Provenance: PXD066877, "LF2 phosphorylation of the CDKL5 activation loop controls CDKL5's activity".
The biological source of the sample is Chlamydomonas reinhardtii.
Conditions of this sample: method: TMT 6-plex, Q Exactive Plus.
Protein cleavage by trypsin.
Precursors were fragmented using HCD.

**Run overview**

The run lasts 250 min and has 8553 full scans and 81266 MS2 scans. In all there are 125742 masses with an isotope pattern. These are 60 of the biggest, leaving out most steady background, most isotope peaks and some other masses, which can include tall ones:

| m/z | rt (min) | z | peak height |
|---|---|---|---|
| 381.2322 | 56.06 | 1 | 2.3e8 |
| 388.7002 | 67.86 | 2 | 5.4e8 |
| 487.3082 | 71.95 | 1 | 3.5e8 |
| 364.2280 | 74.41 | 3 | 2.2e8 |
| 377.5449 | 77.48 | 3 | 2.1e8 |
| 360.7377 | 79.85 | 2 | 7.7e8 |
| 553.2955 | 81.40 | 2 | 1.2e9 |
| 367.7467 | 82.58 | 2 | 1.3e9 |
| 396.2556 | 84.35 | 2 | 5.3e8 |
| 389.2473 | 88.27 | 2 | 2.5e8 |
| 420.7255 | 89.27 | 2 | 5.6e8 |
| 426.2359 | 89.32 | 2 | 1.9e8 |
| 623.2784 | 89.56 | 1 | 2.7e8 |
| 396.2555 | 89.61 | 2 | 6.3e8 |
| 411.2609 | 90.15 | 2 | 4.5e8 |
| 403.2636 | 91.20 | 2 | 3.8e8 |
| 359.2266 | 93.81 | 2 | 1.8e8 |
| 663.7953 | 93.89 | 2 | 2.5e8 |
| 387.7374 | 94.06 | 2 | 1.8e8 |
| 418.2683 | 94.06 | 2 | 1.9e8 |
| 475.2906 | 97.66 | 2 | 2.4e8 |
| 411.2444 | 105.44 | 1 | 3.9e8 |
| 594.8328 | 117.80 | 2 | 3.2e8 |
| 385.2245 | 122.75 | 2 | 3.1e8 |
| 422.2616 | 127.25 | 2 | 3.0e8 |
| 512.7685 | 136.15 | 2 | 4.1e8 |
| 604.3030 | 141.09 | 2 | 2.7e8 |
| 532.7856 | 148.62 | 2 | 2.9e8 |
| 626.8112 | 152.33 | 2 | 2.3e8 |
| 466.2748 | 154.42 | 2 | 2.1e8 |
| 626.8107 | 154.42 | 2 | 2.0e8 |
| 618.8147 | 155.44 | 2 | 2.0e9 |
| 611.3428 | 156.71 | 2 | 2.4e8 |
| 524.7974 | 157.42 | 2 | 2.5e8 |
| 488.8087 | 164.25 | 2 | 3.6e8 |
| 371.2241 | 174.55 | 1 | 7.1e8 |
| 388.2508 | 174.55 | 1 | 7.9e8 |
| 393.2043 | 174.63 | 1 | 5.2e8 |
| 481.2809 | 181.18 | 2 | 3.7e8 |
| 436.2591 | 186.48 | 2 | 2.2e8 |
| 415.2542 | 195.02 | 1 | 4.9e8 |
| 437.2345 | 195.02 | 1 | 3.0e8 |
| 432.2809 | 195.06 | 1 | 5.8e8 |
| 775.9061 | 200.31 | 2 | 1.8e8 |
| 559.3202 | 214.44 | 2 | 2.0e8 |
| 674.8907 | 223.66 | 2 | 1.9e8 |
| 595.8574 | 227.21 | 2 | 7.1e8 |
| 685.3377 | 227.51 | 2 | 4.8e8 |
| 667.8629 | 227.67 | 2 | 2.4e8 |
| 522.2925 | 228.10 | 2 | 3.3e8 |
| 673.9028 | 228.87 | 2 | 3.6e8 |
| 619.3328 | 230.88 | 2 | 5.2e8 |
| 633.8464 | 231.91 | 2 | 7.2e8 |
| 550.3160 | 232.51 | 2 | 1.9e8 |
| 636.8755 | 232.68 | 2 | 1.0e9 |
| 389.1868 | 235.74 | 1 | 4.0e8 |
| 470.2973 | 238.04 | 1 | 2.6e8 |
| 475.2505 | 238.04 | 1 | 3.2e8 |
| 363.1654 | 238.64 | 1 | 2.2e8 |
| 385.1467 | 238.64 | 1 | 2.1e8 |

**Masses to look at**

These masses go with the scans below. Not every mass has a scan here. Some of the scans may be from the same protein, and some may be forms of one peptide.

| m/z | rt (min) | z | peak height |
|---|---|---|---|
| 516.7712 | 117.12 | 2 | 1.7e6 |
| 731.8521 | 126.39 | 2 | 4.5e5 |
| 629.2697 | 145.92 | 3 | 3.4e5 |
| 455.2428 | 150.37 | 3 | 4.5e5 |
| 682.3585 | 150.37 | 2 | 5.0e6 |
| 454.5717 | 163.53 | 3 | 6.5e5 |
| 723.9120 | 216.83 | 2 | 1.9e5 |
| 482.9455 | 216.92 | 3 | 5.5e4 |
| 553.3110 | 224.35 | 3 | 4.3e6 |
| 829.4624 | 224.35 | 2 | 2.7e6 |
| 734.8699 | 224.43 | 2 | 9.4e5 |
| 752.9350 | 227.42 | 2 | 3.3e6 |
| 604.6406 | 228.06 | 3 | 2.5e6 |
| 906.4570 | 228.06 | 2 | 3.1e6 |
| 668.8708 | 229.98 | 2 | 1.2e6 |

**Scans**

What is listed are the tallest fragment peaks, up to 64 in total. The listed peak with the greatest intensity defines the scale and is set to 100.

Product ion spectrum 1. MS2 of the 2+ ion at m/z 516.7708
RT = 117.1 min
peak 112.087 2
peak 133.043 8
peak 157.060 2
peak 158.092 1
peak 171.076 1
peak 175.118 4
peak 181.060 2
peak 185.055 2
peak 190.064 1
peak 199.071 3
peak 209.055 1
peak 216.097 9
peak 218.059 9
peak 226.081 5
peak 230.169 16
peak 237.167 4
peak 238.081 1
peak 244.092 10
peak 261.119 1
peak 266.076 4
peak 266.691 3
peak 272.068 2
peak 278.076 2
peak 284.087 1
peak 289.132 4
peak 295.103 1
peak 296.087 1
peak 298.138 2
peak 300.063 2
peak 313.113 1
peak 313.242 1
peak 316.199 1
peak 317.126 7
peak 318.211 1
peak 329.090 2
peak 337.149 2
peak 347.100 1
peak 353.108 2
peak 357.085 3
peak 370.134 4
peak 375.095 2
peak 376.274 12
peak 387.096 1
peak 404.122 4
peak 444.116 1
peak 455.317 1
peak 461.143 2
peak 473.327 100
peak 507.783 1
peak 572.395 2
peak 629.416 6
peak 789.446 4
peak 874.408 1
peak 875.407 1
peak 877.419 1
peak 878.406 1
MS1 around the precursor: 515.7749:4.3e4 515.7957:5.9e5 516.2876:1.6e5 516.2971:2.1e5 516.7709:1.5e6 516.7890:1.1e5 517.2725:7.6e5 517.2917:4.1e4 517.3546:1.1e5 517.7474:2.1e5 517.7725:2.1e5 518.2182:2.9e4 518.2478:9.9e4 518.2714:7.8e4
Fragment ions:
- y1 +K[TMT6plex], 376.274
- y2 +P, 473.327
- y3 +V, 572.395
- y4 +G, 629.416
- y5 +C[Carbamidomethyl], 789.446
- b2 +NE, 244.092
- b3 +C[Carbamidomethyl], 404.122
- b4 +G, 461.143
- y2-H2O, 455.317
- b2-H2O, 226.081
- b3-NH3, 387.096
- b4-NH3, 444.116
- a2, 216.097
- internal C[Carbamidomethyl]G-CO, 190.064
- internal C[Carbamidomethyl]G, 218.059
- internal C[Carbamidomethyl]GV, 317.126
- internal EC[Carbamidomethyl]G-H2O, 329.090
- internal EC[Carbamidomethyl]G, 347.100
- Imm-C(cam), 133.043
- whole tag, 230.169
Call: NEC[Carbamidomethyl]GVPK[TMT6plex]
Posterior probability: 98%
Competing matches: none in contention
Protein: Dynein regulatory complex subunit 7 (CHLRE_14g612700v5, A0A2K3CXC4)

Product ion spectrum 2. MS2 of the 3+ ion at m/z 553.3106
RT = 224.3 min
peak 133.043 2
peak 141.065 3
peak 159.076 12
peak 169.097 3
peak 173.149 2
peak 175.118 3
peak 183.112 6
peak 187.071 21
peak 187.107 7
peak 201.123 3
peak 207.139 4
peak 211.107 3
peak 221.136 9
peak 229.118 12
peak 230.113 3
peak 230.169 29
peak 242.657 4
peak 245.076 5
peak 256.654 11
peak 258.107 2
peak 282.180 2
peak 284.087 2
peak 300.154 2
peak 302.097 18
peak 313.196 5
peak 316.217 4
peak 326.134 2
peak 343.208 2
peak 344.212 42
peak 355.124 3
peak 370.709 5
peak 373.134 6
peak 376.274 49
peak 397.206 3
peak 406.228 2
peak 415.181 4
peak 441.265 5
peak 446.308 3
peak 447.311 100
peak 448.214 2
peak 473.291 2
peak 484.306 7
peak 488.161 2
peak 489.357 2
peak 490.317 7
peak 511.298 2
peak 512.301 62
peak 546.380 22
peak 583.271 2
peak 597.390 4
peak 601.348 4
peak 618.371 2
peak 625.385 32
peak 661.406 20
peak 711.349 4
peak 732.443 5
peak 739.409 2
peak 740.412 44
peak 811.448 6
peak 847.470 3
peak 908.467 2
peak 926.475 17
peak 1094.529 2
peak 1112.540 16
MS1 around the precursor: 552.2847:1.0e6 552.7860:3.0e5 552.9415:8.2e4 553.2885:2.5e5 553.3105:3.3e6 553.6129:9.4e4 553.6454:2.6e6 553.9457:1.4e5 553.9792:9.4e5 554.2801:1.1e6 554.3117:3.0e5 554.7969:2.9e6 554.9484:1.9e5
Fragment ions:
- y1 +K[TMT6plex], 376.274
- y2 +A, 447.311
- y3 +V, 546.380
- y4 +D, 661.406
- y5 +A, 732.443
- y6 +D, 847.470
- b1 +[TMT6plex]-N, 344.212
- b2 +P, 441.265
- b3 +A, 512.301
- b4 +L, 625.385
- b5 +D, 740.412
- b6 +A, 811.448
- b7 +D, 926.475
- b9 +AD, 1112.540
- b7-H2O, 908.467
- b9-H2O, 1094.529
- a1, 316.217
- a3, 484.306
- a4, 597.390
- internal DA-CO, 159.076
- internal PA, 169.097
- internal DA, 187.071
- internal LD-CO, 201.123
- internal LD, 229.118
- internal ADA, 258.107
- internal PAL, 282.180
- internal ALD, 300.154
- internal DAD, 302.097
- internal DADA, 373.134
- internal PALD, 397.206
- internal LDAD, 415.181
- internal PALDAD, 583.271
- whole tag, 230.169
Call: [TMT6plex]-NPALDADADVAK[TMT6plex]
Posterior probability: 99%
Competing matches: none in contention
Protein: Dynein regulatory complex subunit 7 (CHLRE_14g612700v5, A0A2K3CXC4)

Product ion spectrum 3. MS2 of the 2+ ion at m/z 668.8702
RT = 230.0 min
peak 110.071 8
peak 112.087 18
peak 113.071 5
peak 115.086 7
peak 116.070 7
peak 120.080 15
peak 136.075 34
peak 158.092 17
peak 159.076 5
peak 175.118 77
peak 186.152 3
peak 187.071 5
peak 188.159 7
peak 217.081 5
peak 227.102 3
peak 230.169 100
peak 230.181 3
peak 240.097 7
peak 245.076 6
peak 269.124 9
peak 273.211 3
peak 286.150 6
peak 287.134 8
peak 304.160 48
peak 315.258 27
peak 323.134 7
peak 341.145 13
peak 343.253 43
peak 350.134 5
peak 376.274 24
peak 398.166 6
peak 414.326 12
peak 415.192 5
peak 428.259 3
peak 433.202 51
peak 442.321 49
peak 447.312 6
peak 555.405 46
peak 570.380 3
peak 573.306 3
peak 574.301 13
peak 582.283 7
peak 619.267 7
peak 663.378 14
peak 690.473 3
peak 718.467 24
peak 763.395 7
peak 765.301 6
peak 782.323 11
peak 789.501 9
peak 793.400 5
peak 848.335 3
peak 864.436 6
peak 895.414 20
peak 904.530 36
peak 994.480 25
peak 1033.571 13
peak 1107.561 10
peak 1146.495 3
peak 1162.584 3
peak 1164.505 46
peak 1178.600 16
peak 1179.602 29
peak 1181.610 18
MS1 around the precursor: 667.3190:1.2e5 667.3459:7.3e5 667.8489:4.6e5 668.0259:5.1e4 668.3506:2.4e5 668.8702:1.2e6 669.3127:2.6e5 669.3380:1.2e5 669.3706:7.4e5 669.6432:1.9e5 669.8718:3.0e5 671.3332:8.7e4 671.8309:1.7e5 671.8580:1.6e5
Fragment ions:
- y1 +R, 175.118
- y2 +E, 304.160
- y3 +E, 433.202
- y5 +AD, 619.267
- y6 +Y, 782.323
- y7 +L, 895.414
- y8 +V, 994.480
- b1 +[TMT6plex]-L, 343.253
- b2 +V, 442.321
- b3 +L, 555.405
- b4 +Y, 718.467
- b5 +A, 789.501
- b6 +D, 904.530
- b7 +E, 1033.571
- y1-NH3, 158.092
- y2-H2O, 286.150
- y2-NH3, 287.134
- y3-H2O, 415.192
- y6-NH3, 765.301
- a1, 315.258
- a2, 414.326
- a4, 690.473
- internal AD-CO, 159.076
- internal AD, 187.071
- internal DE-CO, 217.081
- internal DE, 245.076
- internal YAD, 350.134
- Imm-R-NH3, 112.087
- Imm-Y, 136.075
- whole tag, 230.169
Call: [TMT6plex]-LVLYADEER
Posterior probability: 99%
Competing matches: none in contention
Protein: Dynein regulatory complex subunit 7 (CHLRE_14g612700v5, A0A2K3CXC4)

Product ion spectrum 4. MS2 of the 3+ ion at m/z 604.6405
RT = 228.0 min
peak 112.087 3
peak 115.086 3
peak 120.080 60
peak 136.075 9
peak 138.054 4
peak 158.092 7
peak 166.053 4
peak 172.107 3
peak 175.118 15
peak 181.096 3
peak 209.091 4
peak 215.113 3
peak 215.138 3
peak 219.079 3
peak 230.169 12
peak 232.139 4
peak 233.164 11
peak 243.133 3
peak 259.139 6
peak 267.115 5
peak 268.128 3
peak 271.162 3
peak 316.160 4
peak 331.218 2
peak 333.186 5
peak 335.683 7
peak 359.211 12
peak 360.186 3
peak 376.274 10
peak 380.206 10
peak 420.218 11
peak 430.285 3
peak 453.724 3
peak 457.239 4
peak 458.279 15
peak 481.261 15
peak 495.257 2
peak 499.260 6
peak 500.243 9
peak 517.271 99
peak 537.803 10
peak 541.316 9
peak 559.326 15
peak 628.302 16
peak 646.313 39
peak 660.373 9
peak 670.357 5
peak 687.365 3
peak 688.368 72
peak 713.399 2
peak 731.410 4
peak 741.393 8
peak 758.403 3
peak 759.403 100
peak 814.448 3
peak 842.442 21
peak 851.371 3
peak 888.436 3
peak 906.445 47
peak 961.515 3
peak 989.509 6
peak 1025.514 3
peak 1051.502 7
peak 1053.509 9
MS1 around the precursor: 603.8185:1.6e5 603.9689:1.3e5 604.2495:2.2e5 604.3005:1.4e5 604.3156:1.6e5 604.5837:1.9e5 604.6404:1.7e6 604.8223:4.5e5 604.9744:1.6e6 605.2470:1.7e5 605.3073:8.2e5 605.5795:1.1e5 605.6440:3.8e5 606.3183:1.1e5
Fragment ions:
- y1 +R, 175.118
- y2 +G, 232.139
- y3 +T, 333.186
- y4 +S, 420.218
- y5 +P, 517.271
- y5²⁺, 259.139
- y6 +E, 646.313
- b1 +[TMT6plex]-E, 359.211
- b2 +V, 458.279
- b3 +T, 559.326
- b4 +E, 688.368
- b5 +A, 759.403
- b6 +M[Oxidation], 906.445
- b7 +F, 1053.509
- y1-NH3, 158.092
- y2-NH3, 215.113
- y3-NH3, 316.160
- y5-H2O, 499.260
- y5-NH3, 500.243
- y6-H2O, 628.302
- b3-H2O, 541.316
- b4-H2O, 670.357
- b5-H2O, 741.393
- b6-CH4SO, 842.442
- b6-H2O, 888.436
- b7-CH4SO, 989.509
- a1, 331.218
- a2, 430.285
- a4, 660.373
- a5, 731.410
- a7, 1025.514
- internal IE-CO, 215.138
- internal AM[Oxidation], 219.079
- internal IE, 243.133
- Imm-R-NH3, 112.087
- Imm-F, 120.080
- whole tag, 230.169
Call: [TMT6plex]-EVTEAM[Oxidation]FIEPSTGR
Posterior probability: 99%
Competing matches: none in contention
Protein: Dynein regulatory complex subunit 7 (CHLRE_14g612700v5, A0A2K3CXC4)

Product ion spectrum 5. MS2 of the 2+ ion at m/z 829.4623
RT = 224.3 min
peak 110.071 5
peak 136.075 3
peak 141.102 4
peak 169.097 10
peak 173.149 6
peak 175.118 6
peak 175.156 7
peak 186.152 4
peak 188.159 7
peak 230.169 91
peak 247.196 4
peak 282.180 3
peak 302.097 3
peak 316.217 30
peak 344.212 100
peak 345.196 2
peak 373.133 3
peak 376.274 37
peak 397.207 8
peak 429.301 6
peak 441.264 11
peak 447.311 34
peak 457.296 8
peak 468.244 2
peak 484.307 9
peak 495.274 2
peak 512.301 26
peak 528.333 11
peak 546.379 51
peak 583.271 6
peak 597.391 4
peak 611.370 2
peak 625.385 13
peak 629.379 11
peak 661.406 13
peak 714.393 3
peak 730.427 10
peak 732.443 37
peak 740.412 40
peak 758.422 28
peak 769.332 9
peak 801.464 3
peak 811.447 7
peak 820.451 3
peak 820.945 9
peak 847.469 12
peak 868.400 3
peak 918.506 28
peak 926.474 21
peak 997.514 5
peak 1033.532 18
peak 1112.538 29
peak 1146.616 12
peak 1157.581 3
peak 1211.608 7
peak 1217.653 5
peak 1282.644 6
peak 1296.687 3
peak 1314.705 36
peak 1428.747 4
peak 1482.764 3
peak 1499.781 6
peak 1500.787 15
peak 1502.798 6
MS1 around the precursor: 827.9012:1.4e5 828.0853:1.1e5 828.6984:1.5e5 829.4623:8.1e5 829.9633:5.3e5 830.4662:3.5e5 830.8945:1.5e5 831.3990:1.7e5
Same neutral mass as scan 2, in a different charge state and at about the same time. Recurring here: that scan's b7, b9, y1, y2, y3, y4, y5 and y6.
Fragment ions:
- y1 +K[TMT6plex], 376.274
- y2 +A, 447.311
- y3 +V, 546.379
- y4 +D, 661.406
- y5 +A, 732.443
- y6 +D, 847.469
- y7 +A, 918.506
- y8 +D, 1033.532
- y9 +L, 1146.616
- y10 +A, 1217.653
- y11 +P, 1314.705
- b1 +[TMT6plex]-N, 344.212
- b2 +P, 441.264
- b3 +A, 512.301
- b4 +L, 625.385
- b5 +D, 740.412
- b6 +A, 811.447
- b7 +D, 926.474
- b8 +A, 997.514
- b9 +D, 1112.538
- b10 +V, 1211.608
- b11 +A, 1282.644
- y2-H2O, 429.301
- y11-H2O, 1296.687
- b3-NH3, 495.274
- a1, 316.217
- a3, 484.307
- a4, 597.391
- precursor-H2O²⁺, 820.451
- precursor-NH3²⁺, 820.945
- internal PA-CO, 141.102
- internal PA, 169.097
- internal PAL, 282.180
- internal DAD, 302.097
- internal DADA, 373.133
- internal PALD, 397.207
- internal PALDA, 468.244
- internal PALDAD, 583.271
- whole tag, 230.169
Call: [TMT6plex]-NPALDADADVAK[TMT6plex]
Posterior probability: 99%
Competing matches: none in contention
Protein: Dynein regulatory complex subunit 7 (CHLRE_14g612700v5, A0A2K3CXC4)

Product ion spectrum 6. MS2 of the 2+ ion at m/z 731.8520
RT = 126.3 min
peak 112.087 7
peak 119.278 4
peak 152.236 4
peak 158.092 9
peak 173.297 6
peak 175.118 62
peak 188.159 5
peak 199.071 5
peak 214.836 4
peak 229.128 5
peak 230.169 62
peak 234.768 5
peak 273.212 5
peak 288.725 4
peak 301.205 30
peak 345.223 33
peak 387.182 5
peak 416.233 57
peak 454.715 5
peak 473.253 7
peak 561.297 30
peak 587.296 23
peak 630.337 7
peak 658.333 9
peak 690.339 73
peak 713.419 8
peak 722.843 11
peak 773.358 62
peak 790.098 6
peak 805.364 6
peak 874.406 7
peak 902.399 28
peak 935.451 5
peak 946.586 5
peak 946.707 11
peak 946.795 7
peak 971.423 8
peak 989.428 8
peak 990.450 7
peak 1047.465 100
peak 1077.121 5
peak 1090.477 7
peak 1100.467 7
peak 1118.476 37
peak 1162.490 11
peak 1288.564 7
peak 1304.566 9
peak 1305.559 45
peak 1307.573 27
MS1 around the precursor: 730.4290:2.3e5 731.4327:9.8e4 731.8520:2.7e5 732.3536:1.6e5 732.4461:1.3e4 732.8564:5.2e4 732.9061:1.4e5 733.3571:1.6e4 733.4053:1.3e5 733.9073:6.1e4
Fragment ions:
- y1 +R, 175.118
- y3 +VA, 345.223
- y5 +SE, 561.297
- y6 +E, 690.339
- y7 +D, 805.364
- y9 +NA, 990.450
- y10 +G, 1047.465
- y11 +D, 1162.490
- b1 +[TMT6plex]-A, 301.205
- b2 +D, 416.233
- b3 +G, 473.253
- b4 +N, 587.296
- b5 +A, 658.333
- b6 +D, 773.358
- b7 +E, 902.399
- b8 +S, 989.428
- b9 +E, 1118.476
- y1-NH3, 158.092
- y2-NH3, 229.128
- b8-H2O, 971.423
- b9-H2O, 1100.467
- a1, 273.212
- a5, 630.337
- a7, 874.406
- a9, 1090.477
- precursor-H2O²⁺, 722.843
- Imm-R-NH3, 112.087
- whole tag, 230.169
Call: [TMT6plex]-ADGNADESEVAR
Posterior probability: 99%
Competing matches: none in contention
Protein: Dynein regulatory complex subunit 7 (CHLRE_14g612700v5, A0A2K3CXC4)

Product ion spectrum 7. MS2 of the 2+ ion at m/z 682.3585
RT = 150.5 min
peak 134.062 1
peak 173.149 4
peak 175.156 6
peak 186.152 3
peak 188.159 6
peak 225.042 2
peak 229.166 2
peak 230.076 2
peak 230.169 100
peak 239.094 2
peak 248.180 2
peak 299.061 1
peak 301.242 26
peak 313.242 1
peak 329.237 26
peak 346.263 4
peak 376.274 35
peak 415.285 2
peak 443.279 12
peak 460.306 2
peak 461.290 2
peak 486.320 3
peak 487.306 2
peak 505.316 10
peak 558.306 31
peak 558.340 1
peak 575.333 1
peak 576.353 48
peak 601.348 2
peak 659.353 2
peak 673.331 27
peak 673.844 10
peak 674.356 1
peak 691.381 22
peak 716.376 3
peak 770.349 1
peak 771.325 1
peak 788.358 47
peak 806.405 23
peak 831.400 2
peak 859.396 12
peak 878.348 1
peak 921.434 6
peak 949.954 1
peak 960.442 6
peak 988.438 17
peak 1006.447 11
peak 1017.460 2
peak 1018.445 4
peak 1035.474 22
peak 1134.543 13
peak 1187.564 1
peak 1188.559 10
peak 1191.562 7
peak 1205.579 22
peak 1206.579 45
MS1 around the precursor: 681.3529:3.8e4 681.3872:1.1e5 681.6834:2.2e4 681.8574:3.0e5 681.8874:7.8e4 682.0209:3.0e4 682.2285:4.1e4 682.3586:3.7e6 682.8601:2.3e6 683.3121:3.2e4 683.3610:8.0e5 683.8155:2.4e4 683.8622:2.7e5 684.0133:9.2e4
Fragment ions:
- y1 +K[TMT6plex], 376.274
- y2 +E, 505.316
- y3 +A, 576.353
- y4 +D, 691.381
- y5 +D, 806.405
- y6 +D, 921.434
- y7 +N, 1035.474
- b1 +[TMT6plex]-V, 329.237
- b2 +N, 443.279
- b3 +D, 558.306
- b4 +D, 673.331
- b5 +D, 788.358
- b6 +A, 859.396
- b7 +E, 988.438
- y2-H2O, 487.306
- y3-H2O, 558.340
- y4-NH3, 674.356
- y7-H2O, 1017.460
- y7-NH3, 1018.445
- b5-H2O, 770.349
- b5-NH3, 771.325
- a1, 301.242
- a2, 415.285
- a6, 831.400
- a7, 960.442
- precursor-NH3²⁺, 673.844
- internal ND, 230.076
- whole tag, 230.169
Call: [TMT6plex]-VNDDDAEK[TMT6plex]
Posterior probability: 99%
Competing matches: none in contention
Protein: Dynein regulatory complex subunit 7 (CHLRE_14g612700v5, A0A2K3CXC4)

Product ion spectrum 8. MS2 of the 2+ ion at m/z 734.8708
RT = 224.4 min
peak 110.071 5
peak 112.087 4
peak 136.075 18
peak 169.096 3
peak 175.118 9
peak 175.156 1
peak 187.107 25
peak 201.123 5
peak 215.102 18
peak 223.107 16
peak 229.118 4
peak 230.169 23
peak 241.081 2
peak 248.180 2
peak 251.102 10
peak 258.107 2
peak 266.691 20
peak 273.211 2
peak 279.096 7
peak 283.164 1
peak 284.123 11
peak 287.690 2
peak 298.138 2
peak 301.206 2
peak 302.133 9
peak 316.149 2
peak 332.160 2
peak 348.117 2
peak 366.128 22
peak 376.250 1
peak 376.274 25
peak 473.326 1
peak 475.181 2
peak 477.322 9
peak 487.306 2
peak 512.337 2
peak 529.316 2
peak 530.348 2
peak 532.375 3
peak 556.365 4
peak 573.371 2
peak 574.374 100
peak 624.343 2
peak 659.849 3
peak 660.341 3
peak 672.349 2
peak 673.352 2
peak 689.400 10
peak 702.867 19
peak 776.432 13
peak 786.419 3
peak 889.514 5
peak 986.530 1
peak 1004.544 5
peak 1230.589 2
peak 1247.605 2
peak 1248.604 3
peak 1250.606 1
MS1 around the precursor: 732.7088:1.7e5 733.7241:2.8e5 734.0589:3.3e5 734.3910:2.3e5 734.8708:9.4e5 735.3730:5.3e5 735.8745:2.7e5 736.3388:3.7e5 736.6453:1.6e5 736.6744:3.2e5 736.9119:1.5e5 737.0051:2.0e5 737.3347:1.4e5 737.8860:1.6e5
Fragment ions:
- y1 +K[TMT6plex], 376.274
- y2 +T, 477.322
- y3 +P, 574.374
- y4 +D, 689.400
- y5 +S, 776.432
- y6 +L, 889.514
- y7 +D, 1004.544
- b2 +DV, 215.102
- b3 +S, 302.133
- y3-H2O, 556.365
- y7-H2O, 986.530
- b3-H2O, 284.123
- a2, 187.107
- internal LS, 201.123
- internal SY-CO, 223.107
- internal DL, 229.118
- internal SY, 251.102
- internal YD, 279.096
- internal DLS-H2O, 298.138
- internal DLS, 316.149
- internal SYD-H2O, 348.117
- internal SYD, 366.128
- Imm-Y, 136.075
- whole tag, 230.169
Call: DVSYDLSDPTK[TMT6plex]
Posterior probability: 99%
Competing matches: none in contention
Protein: Dynein regulatory complex subunit 7 (CHLRE_14g612700v5, A0A2K3CXC4)

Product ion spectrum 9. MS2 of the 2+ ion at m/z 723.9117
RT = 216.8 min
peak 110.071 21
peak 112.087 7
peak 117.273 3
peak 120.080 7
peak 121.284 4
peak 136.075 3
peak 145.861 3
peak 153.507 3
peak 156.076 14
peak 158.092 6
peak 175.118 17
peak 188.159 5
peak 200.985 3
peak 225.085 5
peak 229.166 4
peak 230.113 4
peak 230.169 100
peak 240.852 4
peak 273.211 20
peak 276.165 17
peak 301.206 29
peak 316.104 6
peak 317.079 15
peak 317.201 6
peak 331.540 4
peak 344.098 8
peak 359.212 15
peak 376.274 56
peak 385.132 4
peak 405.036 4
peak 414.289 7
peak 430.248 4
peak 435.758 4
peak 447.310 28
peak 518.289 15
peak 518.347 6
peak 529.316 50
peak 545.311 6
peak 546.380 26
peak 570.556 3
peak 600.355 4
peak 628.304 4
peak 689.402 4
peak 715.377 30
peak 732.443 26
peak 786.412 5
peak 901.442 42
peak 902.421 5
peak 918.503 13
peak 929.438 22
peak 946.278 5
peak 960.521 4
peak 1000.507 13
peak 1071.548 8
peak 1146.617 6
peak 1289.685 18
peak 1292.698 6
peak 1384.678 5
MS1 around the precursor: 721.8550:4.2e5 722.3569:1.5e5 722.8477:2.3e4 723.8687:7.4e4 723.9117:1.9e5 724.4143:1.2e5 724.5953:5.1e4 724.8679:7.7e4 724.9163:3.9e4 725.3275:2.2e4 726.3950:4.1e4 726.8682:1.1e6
Compared with scan 2, the neutral mass is about 211.10 Da lighter. Shared peaks include scan 2's y1, y2, y3 and y5. Moved by the same mass: that scan's b3 to 301.206 (b1 here), b4 to 414.289 (b2 here), b5 to 529.316 (b3 here), b6 to 600.355 (b4 here), b7 to 715.377 (b5 here).
Fragment ions:
- y1 +K[TMT6plex], 376.274
- y2 +A, 447.310
- y3 +V, 546.380
- y5 +AD, 732.443
- y7 +AD, 918.503
- y9 +LD, 1146.617
- b1 +[TMT6plex]-A, 301.206
- b2 +L, 414.289
- b3 +D, 529.316
- b4 +A, 600.355
- b5 +D, 715.377
- b6 +A, 786.412
- b7 +D, 901.442
- b8 +V, 1000.507
- b9 +A, 1071.548
- a1, 273.211
- whole tag, 230.169
Call: [TMT6plex]-ALDADADVAK[TMT6plex]
Posterior probability: 99%
Competing matches: none in contention
Protein: Dynein regulatory complex subunit 7 (CHLRE_14g612700v5, A0A2K3CXC4)

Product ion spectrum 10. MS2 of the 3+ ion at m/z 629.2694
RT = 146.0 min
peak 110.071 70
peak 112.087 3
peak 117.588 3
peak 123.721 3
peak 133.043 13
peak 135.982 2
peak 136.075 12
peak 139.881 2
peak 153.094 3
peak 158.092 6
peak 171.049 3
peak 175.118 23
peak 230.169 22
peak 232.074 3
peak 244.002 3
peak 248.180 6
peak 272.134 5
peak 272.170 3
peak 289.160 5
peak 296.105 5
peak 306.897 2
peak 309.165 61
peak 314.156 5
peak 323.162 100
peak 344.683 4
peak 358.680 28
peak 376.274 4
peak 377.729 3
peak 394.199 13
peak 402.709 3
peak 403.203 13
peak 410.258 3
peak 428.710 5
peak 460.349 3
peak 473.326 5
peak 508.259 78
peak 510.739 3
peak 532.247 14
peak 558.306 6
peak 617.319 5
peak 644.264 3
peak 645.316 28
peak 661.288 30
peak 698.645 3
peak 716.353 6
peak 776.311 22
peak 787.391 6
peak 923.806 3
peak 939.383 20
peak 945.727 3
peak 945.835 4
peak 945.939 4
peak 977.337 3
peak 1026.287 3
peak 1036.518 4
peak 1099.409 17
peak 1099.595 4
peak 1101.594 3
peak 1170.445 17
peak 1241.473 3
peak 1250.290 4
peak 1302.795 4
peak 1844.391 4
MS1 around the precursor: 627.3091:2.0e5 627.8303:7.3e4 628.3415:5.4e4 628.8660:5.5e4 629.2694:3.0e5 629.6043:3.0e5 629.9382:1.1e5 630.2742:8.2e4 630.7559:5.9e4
Fragment ions:
- y1 +R, 175.118
- y2 +N, 289.160
- y3 +N, 403.203
- y4 +E, 532.247
- y5 +E, 661.288
- y6 +D, 776.311
- y7 +Y, 939.383
- y8 +C[Carbamidomethyl], 1099.409
- y9 +A, 1170.445
- y10 +A, 1241.473
- b2 +[TMT6plex]-YN[Deamidated], 508.259
- b3 +H, 645.316
- b3²⁺, 323.162
- b4 +A, 716.353
- b4²⁺, 358.680
- b5 +A, 787.391
- b5²⁺, 394.199
- y1-NH3, 158.092
- y2-NH3, 272.134
- y5-NH3, 644.264
- b3-H2O²⁺, 314.156
- a3, 617.319
- internal AC[Carbamidomethyl], 232.074
- Imm-H, 110.071
- Imm-R-NH3, 112.087
- Imm-C(cam), 133.043
- Imm-Y, 136.075
- whole tag, 230.169
Call: [TMT6plex]-YN[Deamidated]HAAC[Carbamidomethyl]YDEENNR
Posterior probability: 98%
Competing matches: none in contention
Protein: Dynein regulatory complex subunit 7 (CHLRE_14g612700v5, A0A2K3CXC4)

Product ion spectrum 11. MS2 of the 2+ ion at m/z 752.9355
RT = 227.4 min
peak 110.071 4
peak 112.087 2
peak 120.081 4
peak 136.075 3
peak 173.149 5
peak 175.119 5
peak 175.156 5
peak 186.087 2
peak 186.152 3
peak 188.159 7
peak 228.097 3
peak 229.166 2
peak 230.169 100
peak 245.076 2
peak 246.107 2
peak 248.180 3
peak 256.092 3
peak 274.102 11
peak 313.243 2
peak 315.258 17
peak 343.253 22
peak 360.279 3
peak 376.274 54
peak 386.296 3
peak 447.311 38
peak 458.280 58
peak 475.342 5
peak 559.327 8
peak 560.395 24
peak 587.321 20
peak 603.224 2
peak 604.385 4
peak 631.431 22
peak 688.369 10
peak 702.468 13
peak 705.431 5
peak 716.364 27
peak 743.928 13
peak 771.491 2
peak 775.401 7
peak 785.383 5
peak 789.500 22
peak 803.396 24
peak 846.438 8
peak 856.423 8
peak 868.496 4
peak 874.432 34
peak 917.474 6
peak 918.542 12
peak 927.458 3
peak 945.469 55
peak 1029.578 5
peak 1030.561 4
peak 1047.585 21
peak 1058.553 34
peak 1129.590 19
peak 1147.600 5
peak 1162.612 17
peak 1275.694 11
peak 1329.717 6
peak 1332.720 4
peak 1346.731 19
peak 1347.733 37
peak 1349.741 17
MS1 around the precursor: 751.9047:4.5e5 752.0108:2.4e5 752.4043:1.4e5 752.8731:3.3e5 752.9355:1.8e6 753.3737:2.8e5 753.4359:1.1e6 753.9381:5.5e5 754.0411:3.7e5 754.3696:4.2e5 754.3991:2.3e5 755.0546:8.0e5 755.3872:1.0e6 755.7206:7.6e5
Fragment ions:
- y1 +K[TMT6plex], 376.274
- y2 +A, 447.311
- y3 +L, 560.395
- y4 +A, 631.431
- y5 +A, 702.468
- y6 +S, 789.500
- y7 +E, 918.542
- y8 +E, 1047.585
- y9 +D, 1162.612
- b1 +[TMT6plex]-L, 343.253
- b2 +D, 458.280
- b3 +E, 587.321
- b4 +E, 716.364
- b5 +S, 803.396
- b6 +A, 874.432
- b7 +A, 945.469
- b8 +L, 1058.553
- b9 +A, 1129.590
- y6-H2O, 771.491
- y8-H2O, 1029.578
- y8-NH3, 1030.561
- b5-H2O, 785.383
- b6-H2O, 856.423
- b7-H2O, 927.458
- a1, 315.258
- a3, 559.327
- a4, 688.369
- a5, 775.401
- a6, 846.438
- a7, 917.474
- precursor-H2O²⁺, 743.928
- internal DE, 245.076
- whole tag, 230.169
Call: [TMT6plex]-LDEESAALAK[TMT6plex]
Posterior probability: 99%
Competing matches: none in contention
Protein: Dynein regulatory complex subunit 7 (CHLRE_14g612700v5, A0A2K3CXC4)

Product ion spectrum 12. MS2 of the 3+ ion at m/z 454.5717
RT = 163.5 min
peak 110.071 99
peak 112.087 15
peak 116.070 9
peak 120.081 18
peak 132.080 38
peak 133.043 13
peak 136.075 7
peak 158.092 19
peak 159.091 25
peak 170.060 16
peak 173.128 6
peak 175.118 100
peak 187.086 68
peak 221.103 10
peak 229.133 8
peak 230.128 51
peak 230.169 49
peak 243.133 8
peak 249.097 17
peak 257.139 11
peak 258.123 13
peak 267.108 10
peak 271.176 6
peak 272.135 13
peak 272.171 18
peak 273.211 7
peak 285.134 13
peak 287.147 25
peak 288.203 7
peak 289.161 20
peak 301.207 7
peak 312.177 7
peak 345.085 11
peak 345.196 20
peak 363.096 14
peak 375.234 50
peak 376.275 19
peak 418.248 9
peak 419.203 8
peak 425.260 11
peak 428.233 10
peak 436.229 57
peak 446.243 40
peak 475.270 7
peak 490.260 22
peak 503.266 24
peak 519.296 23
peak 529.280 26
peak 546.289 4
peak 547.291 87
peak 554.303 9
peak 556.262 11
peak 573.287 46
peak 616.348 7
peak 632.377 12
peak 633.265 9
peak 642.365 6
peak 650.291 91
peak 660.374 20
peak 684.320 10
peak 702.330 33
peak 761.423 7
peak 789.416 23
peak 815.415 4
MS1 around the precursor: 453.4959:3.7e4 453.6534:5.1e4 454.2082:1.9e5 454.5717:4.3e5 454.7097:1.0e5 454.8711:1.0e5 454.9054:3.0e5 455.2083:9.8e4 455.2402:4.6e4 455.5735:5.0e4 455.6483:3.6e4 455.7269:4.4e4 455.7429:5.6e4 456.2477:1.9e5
Fragment ions:
- y1 +R, 175.118
- y2 +N, 289.161
- y3 +F, 436.229
- y4 +H, 573.287
- y4²⁺, 287.147
- y5 +E, 702.330
- y6 +I, 815.415
- b1 +[TMT6plex]-D, 345.196
- b2 +T, 446.243
- b3 +T, 547.291
- b4 +I, 660.374
- b5 +E, 789.416
- y1-NH3, 158.092
- y2-NH3, 272.135
- y3-NH3, 419.203
- y4-NH3, 556.262
- y5-H2O, 684.320
- b2-H2O, 428.233
- b3-H2O, 529.280
- b4-H2O, 642.365
- a2, 418.248
- a3, 519.296
- a4, 632.377
- a5, 761.423
- internal IE, 243.133
- internal EH-H2O, 249.097
- internal HF-CO, 257.139
- internal EH, 267.108
- internal HF, 285.134
- Imm-H, 110.071
- Imm-R-NH3, 112.087
- Imm-F, 120.081
- whole tag, 230.169
Call: [TMT6plex]-DTTIEHFNR
Posterior probability: 99%
Competing matches: none in contention
Protein: Dynein regulatory complex subunit 7 (CHLRE_14g612700v5, A0A2K3CXC4)

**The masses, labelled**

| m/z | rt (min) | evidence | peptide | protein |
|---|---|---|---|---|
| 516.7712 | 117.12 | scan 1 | NEC[Carbamidomethyl]GVPK[TMT6plex] | Dynein regulatory complex subunit 7 (A0A2K3CXC4) |
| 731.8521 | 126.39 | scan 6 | [TMT6plex]-ADGNADESEVAR | Dynein regulatory complex subunit 7 (A0A2K3CXC4) |
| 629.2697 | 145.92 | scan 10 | [TMT6plex]-YN[Deamidated]HAAC[Carbamidomethyl]YDEENNR | Dynein regulatory complex subunit 7 (A0A2K3CXC4) |
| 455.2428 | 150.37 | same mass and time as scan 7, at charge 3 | [TMT6plex]-VNDDDAEK[TMT6plex] | Dynein regulatory complex subunit 7 (A0A2K3CXC4) |
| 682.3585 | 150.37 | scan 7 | [TMT6plex]-VNDDDAEK[TMT6plex] | Dynein regulatory complex subunit 7 (A0A2K3CXC4) |
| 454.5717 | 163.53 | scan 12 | [TMT6plex]-DTTIEHFNR | Dynein regulatory complex subunit 7 (A0A2K3CXC4) |
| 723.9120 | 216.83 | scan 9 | [TMT6plex]-ALDADADVAK[TMT6plex] | Dynein regulatory complex subunit 7 (A0A2K3CXC4) |
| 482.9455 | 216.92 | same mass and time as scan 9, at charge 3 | [TMT6plex]-ALDADADVAK[TMT6plex] | Dynein regulatory complex subunit 7 (A0A2K3CXC4) |
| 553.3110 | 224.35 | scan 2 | [TMT6plex]-NPALDADADVAK[TMT6plex] | Dynein regulatory complex subunit 7 (A0A2K3CXC4) |
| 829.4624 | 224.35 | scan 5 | [TMT6plex]-NPALDADADVAK[TMT6plex] | Dynein regulatory complex subunit 7 (A0A2K3CXC4) |
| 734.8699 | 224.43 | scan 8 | DVSYDLSDPTK[TMT6plex] | Dynein regulatory complex subunit 7 (A0A2K3CXC4) |
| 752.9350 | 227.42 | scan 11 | [TMT6plex]-LDEESAALAK[TMT6plex] | Dynein regulatory complex subunit 7 (A0A2K3CXC4) |
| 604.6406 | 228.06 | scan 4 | [TMT6plex]-EVTEAM[Oxidation]FIEPSTGR | Dynein regulatory complex subunit 7 (A0A2K3CXC4) |
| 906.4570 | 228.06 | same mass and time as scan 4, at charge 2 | [TMT6plex]-EVTEAM[Oxidation]FIEPSTGR | Dynein regulatory complex subunit 7 (A0A2K3CXC4) |
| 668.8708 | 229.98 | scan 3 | [TMT6plex]-LVLYADEER | Dynein regulatory complex subunit 7 (A0A2K3CXC4) |

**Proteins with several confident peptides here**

- Scans 1, 2, 3, 4, 5, 6, 7, 8, 9, 10, 11 and 12: 11 peptides of Dynein regulatory complex subunit 7 (CHLRE_14g612700v5, A0A2K3CXC4). These scans cover residues 351-363, 586-593, 680-686, 938-951, 991-1001, 1015-1026, 1179-1187, 1214-1222, 1343-1354 and 1520-1529 of its 1598 residues.